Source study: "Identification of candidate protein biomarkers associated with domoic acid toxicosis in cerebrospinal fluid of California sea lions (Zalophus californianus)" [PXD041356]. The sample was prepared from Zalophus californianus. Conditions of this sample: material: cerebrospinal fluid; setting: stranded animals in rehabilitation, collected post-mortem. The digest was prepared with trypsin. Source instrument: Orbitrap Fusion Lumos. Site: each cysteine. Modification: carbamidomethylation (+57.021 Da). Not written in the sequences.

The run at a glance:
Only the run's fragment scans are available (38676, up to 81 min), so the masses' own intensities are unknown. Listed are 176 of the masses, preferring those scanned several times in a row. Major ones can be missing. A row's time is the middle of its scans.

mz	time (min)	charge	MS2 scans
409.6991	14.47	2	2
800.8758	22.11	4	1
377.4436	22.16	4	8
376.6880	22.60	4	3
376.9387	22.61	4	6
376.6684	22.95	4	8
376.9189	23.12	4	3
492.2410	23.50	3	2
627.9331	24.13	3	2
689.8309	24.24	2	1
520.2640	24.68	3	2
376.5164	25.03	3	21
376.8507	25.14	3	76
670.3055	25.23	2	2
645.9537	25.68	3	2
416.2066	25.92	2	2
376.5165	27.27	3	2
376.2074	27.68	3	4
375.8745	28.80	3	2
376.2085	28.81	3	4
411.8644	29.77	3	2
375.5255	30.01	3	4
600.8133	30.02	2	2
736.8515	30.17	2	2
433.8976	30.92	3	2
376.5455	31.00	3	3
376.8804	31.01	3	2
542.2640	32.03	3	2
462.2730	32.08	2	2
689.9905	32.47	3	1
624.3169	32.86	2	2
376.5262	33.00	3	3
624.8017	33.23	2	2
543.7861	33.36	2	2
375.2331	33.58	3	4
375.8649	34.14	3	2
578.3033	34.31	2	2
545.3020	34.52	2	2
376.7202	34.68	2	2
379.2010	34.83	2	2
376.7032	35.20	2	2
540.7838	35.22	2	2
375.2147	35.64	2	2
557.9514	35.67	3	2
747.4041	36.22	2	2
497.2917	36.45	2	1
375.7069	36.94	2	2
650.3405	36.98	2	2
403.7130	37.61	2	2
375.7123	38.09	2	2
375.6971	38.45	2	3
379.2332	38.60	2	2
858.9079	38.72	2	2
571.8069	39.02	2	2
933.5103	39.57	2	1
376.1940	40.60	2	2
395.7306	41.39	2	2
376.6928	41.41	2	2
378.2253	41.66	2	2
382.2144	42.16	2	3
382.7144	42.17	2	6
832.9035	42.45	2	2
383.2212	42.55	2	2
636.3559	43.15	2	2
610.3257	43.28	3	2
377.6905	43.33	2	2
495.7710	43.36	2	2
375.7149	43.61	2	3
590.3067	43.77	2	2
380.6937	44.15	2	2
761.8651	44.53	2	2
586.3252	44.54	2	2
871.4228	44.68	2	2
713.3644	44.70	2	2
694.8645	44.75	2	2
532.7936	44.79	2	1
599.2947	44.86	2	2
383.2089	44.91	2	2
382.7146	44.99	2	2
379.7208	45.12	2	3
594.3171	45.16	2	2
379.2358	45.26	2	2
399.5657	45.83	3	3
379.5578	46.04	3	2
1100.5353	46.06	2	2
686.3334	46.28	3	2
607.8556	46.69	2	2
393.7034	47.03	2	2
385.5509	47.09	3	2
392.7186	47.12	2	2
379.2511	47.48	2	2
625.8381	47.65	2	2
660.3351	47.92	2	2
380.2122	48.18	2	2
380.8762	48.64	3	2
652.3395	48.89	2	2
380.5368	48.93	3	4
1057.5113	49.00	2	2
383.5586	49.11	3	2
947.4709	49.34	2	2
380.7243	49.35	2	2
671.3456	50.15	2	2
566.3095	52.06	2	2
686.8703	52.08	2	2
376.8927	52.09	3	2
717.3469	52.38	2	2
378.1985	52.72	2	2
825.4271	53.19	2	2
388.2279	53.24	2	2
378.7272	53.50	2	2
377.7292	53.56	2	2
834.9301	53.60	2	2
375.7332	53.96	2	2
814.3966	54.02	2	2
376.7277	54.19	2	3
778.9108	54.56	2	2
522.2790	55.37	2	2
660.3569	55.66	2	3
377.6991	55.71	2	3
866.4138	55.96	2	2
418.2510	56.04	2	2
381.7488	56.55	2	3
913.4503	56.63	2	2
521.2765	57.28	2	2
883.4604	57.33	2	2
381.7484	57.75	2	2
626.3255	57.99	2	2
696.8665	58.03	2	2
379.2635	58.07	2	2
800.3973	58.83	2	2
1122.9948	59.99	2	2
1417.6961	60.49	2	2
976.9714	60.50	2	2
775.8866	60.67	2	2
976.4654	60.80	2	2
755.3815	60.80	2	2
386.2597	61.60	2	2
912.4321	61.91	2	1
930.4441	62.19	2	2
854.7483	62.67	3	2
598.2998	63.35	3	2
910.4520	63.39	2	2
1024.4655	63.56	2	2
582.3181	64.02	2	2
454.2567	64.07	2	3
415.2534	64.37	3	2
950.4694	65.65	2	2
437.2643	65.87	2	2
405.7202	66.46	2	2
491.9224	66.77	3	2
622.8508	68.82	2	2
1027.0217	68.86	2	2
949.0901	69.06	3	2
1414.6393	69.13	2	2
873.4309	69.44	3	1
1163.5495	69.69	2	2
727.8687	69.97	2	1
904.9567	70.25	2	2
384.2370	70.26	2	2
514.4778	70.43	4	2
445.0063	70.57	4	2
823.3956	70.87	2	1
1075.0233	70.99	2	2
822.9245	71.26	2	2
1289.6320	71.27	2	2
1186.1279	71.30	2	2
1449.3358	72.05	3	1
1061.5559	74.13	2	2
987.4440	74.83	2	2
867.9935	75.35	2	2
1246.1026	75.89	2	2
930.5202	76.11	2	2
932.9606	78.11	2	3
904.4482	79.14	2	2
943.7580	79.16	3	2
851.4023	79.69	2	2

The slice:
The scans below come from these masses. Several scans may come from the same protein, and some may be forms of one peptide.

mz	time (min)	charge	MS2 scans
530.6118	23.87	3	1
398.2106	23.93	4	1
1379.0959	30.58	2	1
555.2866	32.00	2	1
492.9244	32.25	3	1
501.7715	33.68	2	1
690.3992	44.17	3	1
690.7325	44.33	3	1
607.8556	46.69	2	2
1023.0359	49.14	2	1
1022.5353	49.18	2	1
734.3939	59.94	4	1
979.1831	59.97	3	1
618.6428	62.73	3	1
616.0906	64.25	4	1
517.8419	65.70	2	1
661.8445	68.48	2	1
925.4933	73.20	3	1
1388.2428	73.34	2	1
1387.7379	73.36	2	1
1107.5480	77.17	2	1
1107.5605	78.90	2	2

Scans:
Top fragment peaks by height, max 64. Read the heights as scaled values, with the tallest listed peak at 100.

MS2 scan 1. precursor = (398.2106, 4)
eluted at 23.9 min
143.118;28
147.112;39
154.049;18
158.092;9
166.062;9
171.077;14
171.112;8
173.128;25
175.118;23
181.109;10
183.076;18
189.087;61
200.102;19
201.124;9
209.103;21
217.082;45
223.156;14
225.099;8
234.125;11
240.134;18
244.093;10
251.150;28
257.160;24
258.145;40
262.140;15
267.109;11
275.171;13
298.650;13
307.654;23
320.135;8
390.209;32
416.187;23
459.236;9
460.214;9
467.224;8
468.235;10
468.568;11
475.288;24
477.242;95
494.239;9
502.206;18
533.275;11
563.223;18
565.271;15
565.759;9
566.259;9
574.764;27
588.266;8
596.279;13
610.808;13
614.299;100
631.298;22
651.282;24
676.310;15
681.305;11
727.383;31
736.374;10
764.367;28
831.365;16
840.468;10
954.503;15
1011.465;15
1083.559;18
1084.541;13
First choice: VAQAHENIIHSSGAR (almost certain, 99%)
Protein: Quinone oxidoreductase (CRYZ, A0A6J2FIK8)
Peaks accounted for: a2 143.118 | y1-17 158.092 | b2 171.112 | y1 175.118 | y6-18^2+ 298.650 | y6^2+ 307.654 | y4 390.209 | y5-18 459.236 | y5-17 460.214 | y5 477.242 | y10-18^2+ 533.275 | y11^2+ 610.808 | y6 614.299 | y7 727.383 | y8 840.468 | y9 954.503 | y10 1083.559

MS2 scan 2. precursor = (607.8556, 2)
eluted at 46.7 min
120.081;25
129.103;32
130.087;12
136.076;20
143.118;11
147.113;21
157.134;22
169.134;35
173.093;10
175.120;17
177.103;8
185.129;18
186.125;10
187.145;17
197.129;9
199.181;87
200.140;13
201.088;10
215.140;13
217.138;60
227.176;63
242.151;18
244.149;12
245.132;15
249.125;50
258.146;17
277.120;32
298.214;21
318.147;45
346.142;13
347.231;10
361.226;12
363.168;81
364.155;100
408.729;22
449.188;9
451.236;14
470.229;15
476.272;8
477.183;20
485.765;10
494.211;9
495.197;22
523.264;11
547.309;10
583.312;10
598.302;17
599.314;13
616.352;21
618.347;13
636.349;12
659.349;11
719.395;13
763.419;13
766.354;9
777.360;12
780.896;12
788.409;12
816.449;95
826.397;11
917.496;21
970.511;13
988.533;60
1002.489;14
First choice: LLATPTAAELSK (almost certain, 99%)
Protein: NADH dehydrogenase [ubiquinone] flavoprotein 3, mitochondrial isoform X1 (NDUFV3, A0A6J2CEE1)
Peaks accounted for: y1-18 129.103 | y1-17 130.087 | y1 147.113 | a2 199.181 | b2 227.176 | b3 298.214 | y3 347.231 | y8^2+ 408.729 | int. PTAAE 470.229 | y4 476.272 | y10-18^2+ 485.765 | y5 547.309 | int. PTAAEL 583.312 | y6 618.347 | y7 719.395 | y8 816.449 | y9 917.496 | y10 988.533

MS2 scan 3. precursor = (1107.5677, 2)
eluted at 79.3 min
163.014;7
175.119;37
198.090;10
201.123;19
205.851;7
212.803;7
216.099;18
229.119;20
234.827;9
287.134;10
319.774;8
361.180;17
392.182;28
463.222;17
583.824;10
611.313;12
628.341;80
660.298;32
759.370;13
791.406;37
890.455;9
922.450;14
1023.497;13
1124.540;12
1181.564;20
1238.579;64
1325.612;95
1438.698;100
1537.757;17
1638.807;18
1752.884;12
First choice: DLYANIVLSGGSTMYPGIADR via the M+1 peak (highly likely, 85%) / DLYAN(deam)IVLSGGSTMYPGIADR (less likely, 5%)
Protein: a variant or close relative of Actin, cytoplasmic 1 (ACTB, A0A6J2ER79)
Peaks accounted for, assuming the first: y1 175.119 | a2 201.123 | b2 229.119 | y3 361.180 | b3 392.182 | b4 463.222 | y6-17 611.313 | y6 628.341 | y7 791.406 | y8 922.450 | y9 1023.497

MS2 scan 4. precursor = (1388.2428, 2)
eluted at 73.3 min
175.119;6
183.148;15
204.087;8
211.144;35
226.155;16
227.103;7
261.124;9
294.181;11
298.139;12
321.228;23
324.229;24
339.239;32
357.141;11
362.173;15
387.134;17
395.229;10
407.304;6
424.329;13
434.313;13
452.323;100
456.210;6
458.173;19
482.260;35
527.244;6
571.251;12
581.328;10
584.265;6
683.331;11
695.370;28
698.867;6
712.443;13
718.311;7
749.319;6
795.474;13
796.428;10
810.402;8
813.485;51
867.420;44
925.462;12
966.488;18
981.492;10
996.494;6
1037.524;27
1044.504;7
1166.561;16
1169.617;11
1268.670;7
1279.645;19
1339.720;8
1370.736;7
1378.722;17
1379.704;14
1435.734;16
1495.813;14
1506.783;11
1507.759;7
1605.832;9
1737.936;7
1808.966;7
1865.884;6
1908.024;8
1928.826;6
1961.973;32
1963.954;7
First choice: KPLLPYTPGSDVAGVIEAVGDNVSTFK via the M+1 peak (almost certain, 99%)
Protein: Quinone oxidoreductase (CRYZ, A0A6J2FIK8)
Peaks accounted for: int. PL-28 183.148 | int. PL 211.144 | b2 226.155 | int. PY 261.124 | y2 294.181 | b3-18 321.228 | int. PLL 324.229 | b3 339.239 | int. PGSD 357.141 | int. PYT 362.173 | y3 395.229 | a4 424.329 | b4-18 434.313 | b4 452.323 | int. PGSDV 456.210 | y4 482.260 | int. PGSDVA 527.244 | y5 581.328 | y6 695.370 | b14^2+ 698.867 | b6 712.443 | b7-18 795.474 | b16-17^2+ 796.428 | y7 810.402 | b7 813.485 | y8 867.420 | y9 966.488 | y20^2+ 981.492 | y10 1037.524 | y11 1166.561 | b11 1169.617 | b12 1268.670 | y12 1279.645 | b13 1339.720 | y13 1378.722 | b14-17 1379.704 | y14 1435.734 | b15 1495.813 | y15 1506.783 | y16 1605.832 | b17 1737.936 | b18 1808.966 | b19 1908.024 | y20 1961.973

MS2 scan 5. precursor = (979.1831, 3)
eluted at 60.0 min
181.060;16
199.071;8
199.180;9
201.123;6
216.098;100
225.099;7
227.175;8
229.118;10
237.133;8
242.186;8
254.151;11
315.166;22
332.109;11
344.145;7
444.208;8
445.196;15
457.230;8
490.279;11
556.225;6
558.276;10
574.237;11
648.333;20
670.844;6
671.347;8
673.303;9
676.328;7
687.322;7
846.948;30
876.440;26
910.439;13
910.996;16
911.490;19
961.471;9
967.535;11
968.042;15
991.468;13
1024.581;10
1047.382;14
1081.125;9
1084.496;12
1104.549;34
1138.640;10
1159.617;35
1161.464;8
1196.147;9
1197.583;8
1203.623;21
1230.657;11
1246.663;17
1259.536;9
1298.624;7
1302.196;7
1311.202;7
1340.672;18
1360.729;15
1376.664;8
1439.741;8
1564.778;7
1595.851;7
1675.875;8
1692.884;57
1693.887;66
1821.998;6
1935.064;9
First choice: unidentified

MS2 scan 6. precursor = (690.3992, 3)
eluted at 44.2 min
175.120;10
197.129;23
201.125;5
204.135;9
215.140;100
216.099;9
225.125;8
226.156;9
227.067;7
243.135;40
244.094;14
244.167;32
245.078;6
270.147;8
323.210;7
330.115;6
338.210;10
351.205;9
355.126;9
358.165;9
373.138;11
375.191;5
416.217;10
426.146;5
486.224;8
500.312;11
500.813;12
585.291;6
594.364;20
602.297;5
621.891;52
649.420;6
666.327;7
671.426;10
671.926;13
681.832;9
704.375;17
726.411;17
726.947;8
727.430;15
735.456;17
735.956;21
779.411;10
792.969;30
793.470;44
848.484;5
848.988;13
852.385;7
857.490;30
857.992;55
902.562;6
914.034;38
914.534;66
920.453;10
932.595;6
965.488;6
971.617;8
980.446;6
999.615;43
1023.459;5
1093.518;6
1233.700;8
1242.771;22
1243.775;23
First choice: EILEDQVPGRPLKPGPVPK (almost certain, 99%)
Protein: NADH dehydrogenase [ubiquinone] flavoprotein 3, mitochondrial isoform X1 (NDUFV3, A0A6J2CEE1)
Peaks accounted for: int. VP 197.129 | a2 215.140 | int. DQ-28 216.099 | b2-18 225.125 | y2-18 226.156 | int. ED-18 227.067 | b2 243.135 | int. DQ 244.094 | y2 244.167 | int. ED 245.078 | b3-18 338.210 | int. PGPV 351.205 | int. EDQ-18 355.126 | int. LED 358.165 | int. EDQ 373.138 | int. LEDQ 486.224 | y6 594.364 | y12^2+ 621.891 | int. PGRPLK 649.420 | y13^2+ 671.426 | y13^2+ isotope 671.926 | y14-17^2+ 726.947 | y14^2+ 735.456 | y14^2+ isotope 735.956 | y15^2+ 792.969 | y15^2+ isotope 793.470 | y16-18^2+ 848.484 | y16^2+ 857.490 | y16^2+ isotope 857.992 | y17^2+ 914.034 | y17^2+ isotope 914.534 | y9 932.595 | y12 1242.771 | y12 isotope 1243.775

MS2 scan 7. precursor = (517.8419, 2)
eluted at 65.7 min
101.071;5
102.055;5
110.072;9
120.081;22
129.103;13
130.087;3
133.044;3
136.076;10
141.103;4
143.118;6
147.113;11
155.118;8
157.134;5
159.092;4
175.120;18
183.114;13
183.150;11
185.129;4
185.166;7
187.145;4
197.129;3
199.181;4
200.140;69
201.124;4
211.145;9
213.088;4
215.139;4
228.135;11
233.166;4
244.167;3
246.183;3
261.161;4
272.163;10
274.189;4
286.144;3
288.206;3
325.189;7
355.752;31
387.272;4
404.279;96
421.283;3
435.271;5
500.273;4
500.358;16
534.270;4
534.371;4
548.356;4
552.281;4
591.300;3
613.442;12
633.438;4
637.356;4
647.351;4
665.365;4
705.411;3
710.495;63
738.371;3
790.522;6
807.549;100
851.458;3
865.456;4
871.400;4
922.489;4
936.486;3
First choice: NLPPILLVR (almost certain, 99%)
Protein: Solute carrier family 12 member 2 isoform X1 (SLC12A2, A0A6J2E0M9)
Peaks accounted for: y1 175.120 | int. LP-28 183.150 | a2 200.140 | int. LP 211.145 | b2 228.135 | y2 274.189 | b3 325.189 | y6^2+ 355.752 | y3 387.272 | y7^2+ 404.279 | int. LPPI 421.283 | y4 500.358 | int. PPILL 534.371 | y5 613.442 | int. PPILLV 633.438 | y6 710.495 | y7-17 790.522 | y7 807.549

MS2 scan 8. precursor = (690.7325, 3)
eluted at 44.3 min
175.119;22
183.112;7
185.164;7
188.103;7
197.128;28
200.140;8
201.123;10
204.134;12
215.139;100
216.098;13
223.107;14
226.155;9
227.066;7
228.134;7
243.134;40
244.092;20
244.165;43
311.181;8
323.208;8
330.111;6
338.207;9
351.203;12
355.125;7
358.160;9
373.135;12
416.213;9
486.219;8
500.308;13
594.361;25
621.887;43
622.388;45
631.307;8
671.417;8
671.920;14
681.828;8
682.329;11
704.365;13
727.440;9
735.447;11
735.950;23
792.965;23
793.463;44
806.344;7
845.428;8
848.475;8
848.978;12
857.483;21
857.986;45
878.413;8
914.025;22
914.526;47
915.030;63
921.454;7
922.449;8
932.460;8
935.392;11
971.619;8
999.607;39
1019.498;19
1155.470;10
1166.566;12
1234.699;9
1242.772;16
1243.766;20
First choice: EILEDQVPGRPLKPGPVPK via the M+1 peak (highly likely, 90%)
Protein: NADH dehydrogenase [ubiquinone] flavoprotein 3, mitochondrial isoform X1 (NDUFV3, A0A6J2CEE1)
Peaks accounted for: a2 215.139 | y2-18 226.155 | b2 243.134 | y2 244.165 | int. PGR 311.181 | b3-18 338.207 | int. PGPV 351.203 | int. EDQ-18 355.125 | int. LED 358.160 | int. EDQ 373.135 | int. LEDQ 486.219 | y6 594.361 | y12^2+ 621.887 | y12^2+ isotope 622.388 | y13^2+ 671.417 | y13^2+ isotope 671.920 | y14^2+ 735.447 | y14^2+ isotope 735.950 | y15^2+ 792.965 | y15^2+ isotope 793.463 | y16-18^2+ 848.475 | y16-17^2+ 848.978 | y16^2+ 857.483 | y16^2+ isotope 857.986 | y17^2+ 914.025 | y17^2+ isotope 914.526 | y17^2+ 2nd isotope 915.030 | y12 1242.772 | y12 isotope 1243.766

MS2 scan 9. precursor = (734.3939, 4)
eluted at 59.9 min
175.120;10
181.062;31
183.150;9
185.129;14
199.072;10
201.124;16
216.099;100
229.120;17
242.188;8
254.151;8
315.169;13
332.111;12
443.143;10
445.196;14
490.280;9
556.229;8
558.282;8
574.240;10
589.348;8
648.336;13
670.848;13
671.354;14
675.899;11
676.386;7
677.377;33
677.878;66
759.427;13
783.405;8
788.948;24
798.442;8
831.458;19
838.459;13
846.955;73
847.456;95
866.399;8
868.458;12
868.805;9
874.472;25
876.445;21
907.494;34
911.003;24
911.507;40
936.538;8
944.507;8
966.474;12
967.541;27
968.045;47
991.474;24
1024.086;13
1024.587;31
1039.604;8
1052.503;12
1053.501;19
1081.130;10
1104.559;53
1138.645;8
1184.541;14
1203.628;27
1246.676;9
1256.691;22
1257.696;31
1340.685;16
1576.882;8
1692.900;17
First choice: SQVETDDLILKPGVVHVIDIDRSEEK (highly likely, 90%)
Protein: Aquaporin-4 (AQP4, A0A6J2BR10)
Peaks accounted for: b2-17 199.072 | int. VE-28 201.124 | b2 216.099 | int. VE 229.120 | int. LK 242.188 | int. PGV 254.151 | b3 315.169 | int. TDD 332.111 | int. VETD 445.196 | int. PGVVH 490.280 | int. PGVVHV 589.348 | y5 648.336 | y11^2+ 670.848 | y11^2+ isotope 671.354 | y15^2+ 846.955 | y15^2+ isotope 847.456 | y7 876.445 | b17-17^2+ 907.494 | y16^2+ 911.003 | y16^2+ isotope 911.507 | y17^2+ 967.541 | y17^2+ isotope 968.045 | y8 991.474 | y18^2+ 1024.086 | y18^2+ isotope 1024.587 | y9 1104.559 | y10 1203.628 | b23-18^2+ 1256.691 | y11 1340.685 | y15 1692.900

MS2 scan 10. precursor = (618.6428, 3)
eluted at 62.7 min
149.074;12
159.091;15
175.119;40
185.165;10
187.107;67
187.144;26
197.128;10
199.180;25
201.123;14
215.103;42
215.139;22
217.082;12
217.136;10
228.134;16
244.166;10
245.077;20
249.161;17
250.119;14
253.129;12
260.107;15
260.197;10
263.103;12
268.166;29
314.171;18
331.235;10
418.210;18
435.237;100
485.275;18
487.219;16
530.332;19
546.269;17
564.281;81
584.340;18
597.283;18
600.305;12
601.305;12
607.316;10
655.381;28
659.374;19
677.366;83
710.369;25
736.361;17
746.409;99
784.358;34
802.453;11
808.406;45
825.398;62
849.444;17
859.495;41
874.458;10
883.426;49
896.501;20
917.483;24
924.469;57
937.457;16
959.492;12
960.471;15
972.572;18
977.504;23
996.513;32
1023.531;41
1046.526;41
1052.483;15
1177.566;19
First choice: KENIVAFDEMIEPYR (almost certain, 99%)
Protein: Solute carrier family 12 member 2 isoform X1 (SLC12A2, A0A6J2E0M9)
Peaks accounted for: y1 175.119 | y3-17 418.210 | y3 435.237 | b4 485.275 | y4-18 546.269 | y4 564.281 | b5 584.340 | b6 655.381 | y5 677.366 | b7 802.453 | y6 808.406 | b8 917.483 | y7 937.457 | b9 1046.526 | y8 1052.483 | b10 1177.566
Looks chimeric with: YKEEYAVLISEAQAIK (3+), giving y2 260.197 | y3 331.235 | y5 530.332 | y6 659.374 | y7 746.409 | b6 784.358 | y8 859.495 | b7 883.426 | b8 996.513

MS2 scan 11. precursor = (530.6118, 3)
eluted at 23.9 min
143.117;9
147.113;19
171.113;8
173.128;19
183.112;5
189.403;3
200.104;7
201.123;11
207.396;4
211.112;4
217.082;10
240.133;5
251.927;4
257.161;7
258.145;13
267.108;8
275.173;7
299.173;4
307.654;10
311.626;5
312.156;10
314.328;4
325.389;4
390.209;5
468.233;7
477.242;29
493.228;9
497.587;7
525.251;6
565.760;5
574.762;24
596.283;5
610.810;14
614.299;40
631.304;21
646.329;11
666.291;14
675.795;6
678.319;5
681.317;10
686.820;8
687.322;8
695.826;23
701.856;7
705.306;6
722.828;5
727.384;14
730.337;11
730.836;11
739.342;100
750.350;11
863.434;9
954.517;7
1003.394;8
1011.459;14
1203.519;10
The same neutral mass as scan 1, in a different charge state and at about the same time. Shared peaks include that scan's b2, y4, y5, y6, y6^2+, y7, y9 and y11^2+.
First choice: VAQAHENIIHSSGAR (almost certain, 99%)
Protein: Quinone oxidoreductase (CRYZ, A0A6J2FIK8)
Peaks accounted for: a2 143.117 | b2 171.113 | b3 299.173 | y6^2+ 307.654 | y4 390.209 | y5 477.242 | y14^3+ 497.587 | y6-18 596.283 | y11^2+ 610.810 | y6 614.299 | y12^2+ 646.329 | y7 727.384 | b7 750.350 | b8 863.434 | y9 954.517

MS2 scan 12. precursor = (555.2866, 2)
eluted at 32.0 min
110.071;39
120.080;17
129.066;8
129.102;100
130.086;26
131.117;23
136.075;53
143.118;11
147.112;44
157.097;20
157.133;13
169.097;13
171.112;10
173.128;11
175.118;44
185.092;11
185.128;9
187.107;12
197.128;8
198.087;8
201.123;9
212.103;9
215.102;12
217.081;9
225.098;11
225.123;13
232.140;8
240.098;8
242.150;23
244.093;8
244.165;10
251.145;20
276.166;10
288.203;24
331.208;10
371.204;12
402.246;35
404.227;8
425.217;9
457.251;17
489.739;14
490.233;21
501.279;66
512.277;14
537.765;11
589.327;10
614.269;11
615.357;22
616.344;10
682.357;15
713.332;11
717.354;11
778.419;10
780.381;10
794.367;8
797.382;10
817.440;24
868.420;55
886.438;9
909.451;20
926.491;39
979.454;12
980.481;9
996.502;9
First choice: LQADKEFMK (almost certain, 99%)
Protein: NADH dehydrogenase [ubiquinone] flavoprotein 3, mitochondrial isoform X1 (NDUFV3, A0A6J2CEE1)
Peaks accounted for: immonium F 120.080 | y1-18 129.102 | y1-17 130.086 | y1 147.112 | b2-17 225.123 | b2 242.150 | y3 425.217 | y8-18^2+ 489.739 | y8-17^2+ 490.233 | y5 682.357 | y6 797.382 | y7 868.420 | y8-17 979.454

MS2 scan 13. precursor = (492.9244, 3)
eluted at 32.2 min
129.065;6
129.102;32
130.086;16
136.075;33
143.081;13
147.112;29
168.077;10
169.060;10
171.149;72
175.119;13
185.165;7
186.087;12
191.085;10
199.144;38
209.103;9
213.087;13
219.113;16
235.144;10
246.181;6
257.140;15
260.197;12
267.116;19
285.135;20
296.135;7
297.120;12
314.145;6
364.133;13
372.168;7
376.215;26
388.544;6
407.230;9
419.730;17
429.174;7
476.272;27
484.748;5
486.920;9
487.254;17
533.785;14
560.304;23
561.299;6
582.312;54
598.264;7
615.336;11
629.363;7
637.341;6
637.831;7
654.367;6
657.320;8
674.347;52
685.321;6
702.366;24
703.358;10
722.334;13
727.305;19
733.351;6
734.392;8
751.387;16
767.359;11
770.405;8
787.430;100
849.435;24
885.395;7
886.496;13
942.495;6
First choice: QGQPDLSPPERPR (almost certain, 99%)
Protein: NADH dehydrogenase [ubiquinone] flavoprotein 3, mitochondrial isoform X1 (NDUFV3, A0A6J2CEE1)
Peaks accounted for: b2-18 168.077 | b2-17 169.060 | y1 175.119 | b2 186.087 | b3-18 296.135 | b3-17 297.120 | b3 314.145 | y6^2+ 376.215 | y10^3+ 388.544 | y7^2+ 419.730 | y8^2+ 476.272 | precursor-18^3+ 486.920 | y9^2+ 533.785 | y10^2+ 582.312 | y5-17 637.341 | y11-17^2+ 637.831 | y5 654.367 | y6-17 734.392

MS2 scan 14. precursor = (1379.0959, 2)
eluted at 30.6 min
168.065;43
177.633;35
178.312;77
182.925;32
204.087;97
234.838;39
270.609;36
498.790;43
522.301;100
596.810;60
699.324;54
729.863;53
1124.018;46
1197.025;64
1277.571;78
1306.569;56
First choice: (pyro)-QDSGQYTFKVENDFGSSSCDAYLR (about even, 60%) / another sequence or form (about even, 40%)
Protein: Titin (TTN, A0A6J2CSS3), if the peptide is right
Peaks accounted for: y4 522.301

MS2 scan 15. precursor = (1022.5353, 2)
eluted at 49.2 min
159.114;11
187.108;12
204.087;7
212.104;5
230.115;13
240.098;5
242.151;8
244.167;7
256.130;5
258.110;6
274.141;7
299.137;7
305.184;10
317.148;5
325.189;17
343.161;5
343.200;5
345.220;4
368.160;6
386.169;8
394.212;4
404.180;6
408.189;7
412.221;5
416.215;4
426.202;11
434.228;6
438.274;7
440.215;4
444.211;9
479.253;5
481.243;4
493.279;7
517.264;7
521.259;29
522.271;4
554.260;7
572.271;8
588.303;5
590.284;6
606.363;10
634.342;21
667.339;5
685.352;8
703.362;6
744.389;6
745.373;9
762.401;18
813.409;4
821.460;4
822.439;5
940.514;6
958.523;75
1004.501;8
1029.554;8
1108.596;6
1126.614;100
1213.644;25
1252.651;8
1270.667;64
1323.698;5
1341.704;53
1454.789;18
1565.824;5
First choice: SVSSTQLAGSPAPVQLSEGTK (almost certain, 99%)
Protein: NADH dehydrogenase [ubiquinone] flavoprotein 3, mitochondrial isoform X1 (NDUFV3, A0A6J2CEE1)
Peaks accounted for: a2 159.114 | b2 187.108 | int. TQ-18 212.104 | int. TQ 230.115 | int. QL 242.151 | b3-18 256.130 | b3 274.141 | int. STQ-18 299.137 | y3 305.184 | int. STQ 317.148 | int. PVQ 325.189 | b4-18 343.161 | int. TQL 343.200 | int. SSTQ 404.180 | y4-18 416.215 | y4 434.228 | int. PVQL 438.274 | b5-18 444.211 | int. PAPVQ 493.279 | y5 521.259 | b6-18 572.271 | b6 590.284 | int. PAPVQL 606.363 | y6 634.342 | b7-18 685.352 | b7 703.362 | y7-18 744.389 | y7-17 745.373 | y7 762.401 | b9-18 813.409 | y9-18 940.514 | y9 958.523 | y10 1029.554 | y11-18 1108.596 | y11 1126.614 | y12 1213.644 | y13-18 1252.651 | y13 1270.667 | y14-18 1323.698 | y14 1341.704 | y15 1454.789 | y16-17 1565.824

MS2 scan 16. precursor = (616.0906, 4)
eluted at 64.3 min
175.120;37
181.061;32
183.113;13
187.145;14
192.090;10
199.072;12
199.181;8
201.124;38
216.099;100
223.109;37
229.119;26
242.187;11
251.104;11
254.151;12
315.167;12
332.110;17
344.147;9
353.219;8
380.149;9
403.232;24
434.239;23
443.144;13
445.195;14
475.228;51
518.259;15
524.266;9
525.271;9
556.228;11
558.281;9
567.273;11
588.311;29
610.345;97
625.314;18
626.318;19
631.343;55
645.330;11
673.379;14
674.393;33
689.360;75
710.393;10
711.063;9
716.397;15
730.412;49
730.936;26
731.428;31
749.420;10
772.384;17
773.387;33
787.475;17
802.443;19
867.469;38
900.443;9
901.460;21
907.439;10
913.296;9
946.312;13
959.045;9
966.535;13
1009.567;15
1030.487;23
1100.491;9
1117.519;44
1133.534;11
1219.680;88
Relative to scan 9, this peptide measures about 473.21 Da lighter. Shared peaks include scan 9's b2 and b3. Moved by the same mass: scan 9's y5 to 175.120 (y1 here), y7 to 403.232 (y3 here), y8 to 518.259 (y4 here), y9 to 631.343 (y5 here), y10 to 730.412 (y6 here).
First choice: SQVETDDLILKPGVVHVIDIDR (almost certain, 99%)
Protein: Aquaporin-4 (AQP4, A0A6J2BR10)
Peaks accounted for: y1 175.120 | b2-17 199.072 | int. VE-28 201.124 | b2 216.099 | int. VE 229.119 | int. LK 242.187 | int. PGV 254.151 | b3 315.167 | int. TDD 332.110 | int. DDL 344.147 | int. PGVV 353.219 | y3 403.232 | y7^2+ 434.239 | int. VETD 445.195 | y4 518.259 | y11^2+ 610.345 | y5 631.343 | y18^3+ 673.379 | y12^2+ 674.393 | y19^3+ 716.397 | y6 730.412 | y13^2+ 730.936 | y20^3+ 749.420 | y14^2+ 787.475 | y7 867.469 | y17^2+ 959.045 | y8 966.535 | y18^2+ 1009.567 | y11 1219.680

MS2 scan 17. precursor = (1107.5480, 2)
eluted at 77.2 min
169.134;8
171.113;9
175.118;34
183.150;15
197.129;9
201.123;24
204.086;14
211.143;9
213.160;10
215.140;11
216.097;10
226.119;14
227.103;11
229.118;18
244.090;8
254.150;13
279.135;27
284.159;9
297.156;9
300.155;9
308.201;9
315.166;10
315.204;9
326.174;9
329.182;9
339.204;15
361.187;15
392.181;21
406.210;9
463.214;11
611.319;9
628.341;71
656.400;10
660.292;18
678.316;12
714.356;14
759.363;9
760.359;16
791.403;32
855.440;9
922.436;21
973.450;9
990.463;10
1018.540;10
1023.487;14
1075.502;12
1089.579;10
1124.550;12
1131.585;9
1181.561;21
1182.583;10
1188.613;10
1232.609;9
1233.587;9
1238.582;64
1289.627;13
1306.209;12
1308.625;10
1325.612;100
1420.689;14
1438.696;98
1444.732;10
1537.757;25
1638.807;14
First choice: DLYAN(deam)IVLSGGSTMYPGIADR (more likely than not, 80%) / DLYANIVLSGGSTMYPGIADR via the M+1 peak (less likely, 10%)
Protein: a variant or close relative of Actin, cytoplasmic 1 (ACTB, A0A6J2ER79)
Peaks accounted for, assuming the first: y1 175.118 | a2 201.123 | b2 229.118 | int. AN(deam)I 300.155 | int. LSGG 315.166 | int. PGIA 339.204 | y3 361.187 | b3 392.181 | b4 463.214 | y6-17 611.319 | y6 628.341 | y7 791.403 | y8 922.436 | y9 1023.487

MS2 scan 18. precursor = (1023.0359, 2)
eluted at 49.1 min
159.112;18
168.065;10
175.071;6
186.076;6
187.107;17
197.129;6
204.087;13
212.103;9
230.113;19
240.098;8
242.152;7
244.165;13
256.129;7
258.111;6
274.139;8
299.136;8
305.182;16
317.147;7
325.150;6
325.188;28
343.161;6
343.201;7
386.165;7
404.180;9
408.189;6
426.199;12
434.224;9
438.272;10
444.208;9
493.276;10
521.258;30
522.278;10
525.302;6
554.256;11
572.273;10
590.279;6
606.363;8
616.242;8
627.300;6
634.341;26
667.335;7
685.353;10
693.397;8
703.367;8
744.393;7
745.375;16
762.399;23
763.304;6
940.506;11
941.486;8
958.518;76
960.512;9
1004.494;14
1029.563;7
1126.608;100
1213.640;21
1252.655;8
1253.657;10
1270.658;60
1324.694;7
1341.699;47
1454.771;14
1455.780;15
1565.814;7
First choice: SVSSTQLAGSPAPVQLSEGTK via the M+1 peak (almost certain, 99%)
Protein: NADH dehydrogenase [ubiquinone] flavoprotein 3, mitochondrial isoform X1 (NDUFV3, A0A6J2CEE1)
Peaks accounted for: a2 159.112 | int. SS 175.071 | b2 187.107 | int. PV 197.129 | int. TQ-18 212.103 | int. TQ 230.113 | int. QL 242.152 | b3-18 256.129 | b3 274.139 | int. STQ-18 299.136 | y3 305.182 | int. STQ 317.147 | int. PVQ 325.188 | b4-18 343.161 | int. SSTQ 404.180 | y4 434.224 | int. PVQL 438.272 | b5-18 444.208 | int. PAPVQ 493.276 | y5 521.258 | int. PVQLS 525.302 | b6-18 572.273 | b6 590.279 | int. PAPVQL 606.363 | y6 634.341 | b7-18 685.353 | b7 703.367 | y7-18 744.393 | y7-17 745.375 | y7 762.399 | y9-18 940.506 | y9-17 941.486 | y9 958.518 | y10 1029.563 | y11 1126.608 | y12 1213.640 | y13-18 1252.655 | y13-18 isotope 1253.657 | y13 1270.658 | y14 1341.699 | y15 1454.771 | y15 isotope 1455.780 | y16-17 1565.814

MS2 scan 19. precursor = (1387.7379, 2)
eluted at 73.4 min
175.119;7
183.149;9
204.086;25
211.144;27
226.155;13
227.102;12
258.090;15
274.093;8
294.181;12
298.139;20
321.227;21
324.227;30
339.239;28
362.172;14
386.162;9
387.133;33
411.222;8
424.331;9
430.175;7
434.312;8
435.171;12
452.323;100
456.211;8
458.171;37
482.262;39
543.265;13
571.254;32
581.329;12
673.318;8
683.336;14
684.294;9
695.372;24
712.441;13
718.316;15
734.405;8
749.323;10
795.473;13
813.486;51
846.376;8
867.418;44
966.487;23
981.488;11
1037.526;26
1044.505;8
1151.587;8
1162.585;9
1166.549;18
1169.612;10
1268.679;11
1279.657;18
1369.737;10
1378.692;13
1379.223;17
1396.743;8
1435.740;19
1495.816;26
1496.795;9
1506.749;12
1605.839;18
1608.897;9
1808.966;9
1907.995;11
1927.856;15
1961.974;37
First choice: KPLLPYTPGSDVAGVIEAVGDNVSTFK (almost certain, 99%)
Protein: Quinone oxidoreductase (CRYZ, A0A6J2FIK8)
Peaks accounted for: int. PL-28 183.149 | int. PL 211.144 | b2 226.155 | y2 294.181 | b3-18 321.227 | int. PLL 324.227 | b3 339.239 | int. PYT 362.172 | b4-18 434.312 | b4 452.323 | int. PGSDV 456.211 | y4 482.262 | y5 581.329 | y6 695.372 | b6 712.441 | b7-18 795.473 | b7 813.486 | y8 867.418 | y9 966.487 | y20^2+ 981.488 | y10 1037.526 | b11 1169.612 | b12 1268.679 | y12 1279.657 | precursor-17^2+ 1379.223 | b14 1396.743 | y14 1435.740 | b15 1495.816 | y16 1605.839 | b16 1608.897 | b18 1808.966 | y20 1961.974

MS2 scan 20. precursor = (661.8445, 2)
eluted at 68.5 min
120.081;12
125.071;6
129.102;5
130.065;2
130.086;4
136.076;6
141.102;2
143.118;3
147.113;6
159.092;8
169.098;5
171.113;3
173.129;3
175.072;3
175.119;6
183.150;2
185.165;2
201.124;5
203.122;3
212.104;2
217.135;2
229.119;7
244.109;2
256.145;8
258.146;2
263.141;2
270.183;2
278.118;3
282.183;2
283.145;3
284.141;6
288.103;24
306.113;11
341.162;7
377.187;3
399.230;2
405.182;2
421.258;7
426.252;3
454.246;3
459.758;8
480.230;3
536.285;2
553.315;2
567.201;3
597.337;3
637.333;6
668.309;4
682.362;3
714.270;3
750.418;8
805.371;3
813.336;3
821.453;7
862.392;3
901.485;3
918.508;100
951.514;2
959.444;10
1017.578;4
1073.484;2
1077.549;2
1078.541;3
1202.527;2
First choice: SSMVPALTDFVR (almost certain, 99%)
Protein: Protein CutA (CUTA, A0A6J2DKX6)
Peaks accounted for: immonium F 120.081 | int. PA-28 141.102 | int. PA 169.098 | b2 175.072 | y1 175.119 | a3 278.118 | int. PAL 282.183 | b3-18 288.103 | b3 306.113 | a4 377.187 | b4 405.182 | y3 421.258 | y8^2+ 459.758 | y4 536.285 | y5 637.333 | y6 750.418 | y7 821.453 | y8-17 901.485 | y8 918.508 | y9 1017.578

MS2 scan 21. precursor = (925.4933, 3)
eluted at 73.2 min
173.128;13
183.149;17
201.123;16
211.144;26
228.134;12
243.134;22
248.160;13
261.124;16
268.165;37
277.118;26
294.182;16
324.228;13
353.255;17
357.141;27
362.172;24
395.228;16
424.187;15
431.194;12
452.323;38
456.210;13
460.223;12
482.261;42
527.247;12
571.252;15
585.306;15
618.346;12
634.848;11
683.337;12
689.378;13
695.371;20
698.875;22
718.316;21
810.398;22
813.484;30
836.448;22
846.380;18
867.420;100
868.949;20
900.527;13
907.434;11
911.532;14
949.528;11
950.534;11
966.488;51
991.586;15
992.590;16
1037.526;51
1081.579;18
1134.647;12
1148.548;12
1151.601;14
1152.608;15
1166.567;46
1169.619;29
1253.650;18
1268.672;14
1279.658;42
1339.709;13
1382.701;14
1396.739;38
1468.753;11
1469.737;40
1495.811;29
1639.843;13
Same neutral mass as scan 19, in a different charge state and at about the same time. The peaks in common include scan 19's b15, y2, y4, y6, y8, y9, y10 and y12.
First choice: KPLLPYTPGSDVAGVIEAVGDNVSTFK (almost certain, 99%)
Protein: Quinone oxidoreductase (CRYZ, A0A6J2FIK8)
Peaks accounted for: int. PL-28 183.149 | int. PL 211.144 | int. VAG 228.134 | int. IE 243.134 | int. PY 261.124 | y2 294.182 | int. PLL 324.228 | int. PGSD 357.141 | int. PYT 362.172 | y3 395.228 | b4 452.323 | int. PGSDV 456.210 | y4 482.261 | int. PGSDVA 527.247 | b11^2+ 585.306 | b12^2+ 634.848 | y6 695.371 | b14^2+ 698.875 | y7 810.398 | b7 813.484 | y8 867.420 | b9-17 950.534 | y9 966.488 | y10 1037.526 | y11-18 1148.548 | b11-18 1151.601 | b11-18 isotope 1152.608 | y11 1166.567 | b11 1169.619 | y12 1279.658 | b14 1396.739 | b15 1495.811

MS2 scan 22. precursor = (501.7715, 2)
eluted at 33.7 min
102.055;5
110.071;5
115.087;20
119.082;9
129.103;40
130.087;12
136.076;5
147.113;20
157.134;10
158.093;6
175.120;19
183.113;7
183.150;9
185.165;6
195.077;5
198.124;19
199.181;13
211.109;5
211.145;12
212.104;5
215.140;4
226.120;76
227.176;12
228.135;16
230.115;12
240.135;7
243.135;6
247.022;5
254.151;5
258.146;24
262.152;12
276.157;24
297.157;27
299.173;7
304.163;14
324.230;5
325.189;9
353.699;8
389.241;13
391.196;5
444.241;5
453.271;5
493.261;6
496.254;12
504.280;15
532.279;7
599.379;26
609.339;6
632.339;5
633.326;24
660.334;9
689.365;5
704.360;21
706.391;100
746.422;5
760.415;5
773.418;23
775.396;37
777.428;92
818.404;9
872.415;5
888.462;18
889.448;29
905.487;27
First choice: LEIEEIEK (highly likely, 90%)
Protein: Titin (TTN, A0A6J2CSS3)
Peaks accounted for: immonium E 102.055 | y1-18 129.103 | y1-17 130.087 | y1 147.113 | a2 215.140 | b2 243.135 | y2-18 258.146 | y2 276.157 | y3 389.241 | precursor-17^2+ 493.261 | y6 760.415 | y7 889.448
Looks chimeric with: PQAPITGYR (2+), giving y1 175.120 | b2 226.120 | b3 297.157 | y4 496.254 | y5 609.339 | y6 706.391 | y7 777.428 | y8 905.487

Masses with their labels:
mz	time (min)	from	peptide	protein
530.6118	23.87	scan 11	VAQAHENIIHSSGAR	CRYZ
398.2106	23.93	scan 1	VAQAHENIIHSSGAR	CRYZ
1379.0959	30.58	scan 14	(pyro)-QDSGQYTFKVENDFGSSSCDAYLR (uncertain)	TTN, if the peptide is right
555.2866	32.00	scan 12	LQADKEFMK	NDUFV3
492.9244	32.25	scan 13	QGQPDLSPPERPR	NDUFV3
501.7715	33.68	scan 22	LEIEEIEK	TTN
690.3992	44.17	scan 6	EILEDQVPGRPLKPGPVPK	NDUFV3
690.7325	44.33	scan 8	EILEDQVPGRPLKPGPVPK via the M+1 peak	NDUFV3
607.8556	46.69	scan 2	LLATPTAAELSK	NDUFV3
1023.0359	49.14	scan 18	SVSSTQLAGSPAPVQLSEGTK via the M+1 peak	NDUFV3
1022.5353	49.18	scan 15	SVSSTQLAGSPAPVQLSEGTK	NDUFV3
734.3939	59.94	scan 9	SQVETDDLILKPGVVHVIDIDRSEEK	AQP4
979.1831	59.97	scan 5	unassigned	-
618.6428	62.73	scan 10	KENIVAFDEMIEPYR	SLC12A2
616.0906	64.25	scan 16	SQVETDDLILKPGVVHVIDIDR	AQP4
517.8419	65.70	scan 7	NLPPILLVR	SLC12A2
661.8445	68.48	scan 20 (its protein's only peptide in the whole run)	SSMVPALTDFVR	CUTA (rests on one peptide)
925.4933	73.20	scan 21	KPLLPYTPGSDVAGVIEAVGDNVSTFK	CRYZ
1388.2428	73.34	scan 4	KPLLPYTPGSDVAGVIEAVGDNVSTFK via the M+1 peak	CRYZ
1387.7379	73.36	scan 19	KPLLPYTPGSDVAGVIEAVGDNVSTFK	CRYZ
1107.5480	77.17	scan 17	DLYAN(deam)IVLSGGSTMYPGIADR (uncertain)	a variant or close relative of ACTB
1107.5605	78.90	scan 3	DLYANIVLSGGSTMYPGIADR via the M+1 peak	a variant or close relative of ACTB

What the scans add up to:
- Scans 1, 4, 11, 19 and 21: 2 peptides of Quinone oxidoreductase (CRYZ, A0A6J2FIK8). These scans cover residues 62-88 and 308-322 of its 330 residues.
- Scans 2, 6, 8, 12, 13, 15 and 18: 5 peptides of NADH dehydrogenase [ubiquinone] flavoprotein 3, mitochondrial isoform X1 (NDUFV3, A0A6J2CEE1). These scans cover residues 67-78, 215-227, 254-262, 299-319 and 372-390 of its 478 residues.
- Scans 7 and 10: 2 peptides of Solute carrier family 12 member 2 isoform X1 (SLC12A2, A0A6J2E0M9). These scans cover residues 1091-1105 and 1186-1194 of its 1205 residues.
- Scans 9 and 16: 2 peptides of Aquaporin-4 (AQP4, A0A6J2BR10). These scans cover residues 285-310 of its 323 residues.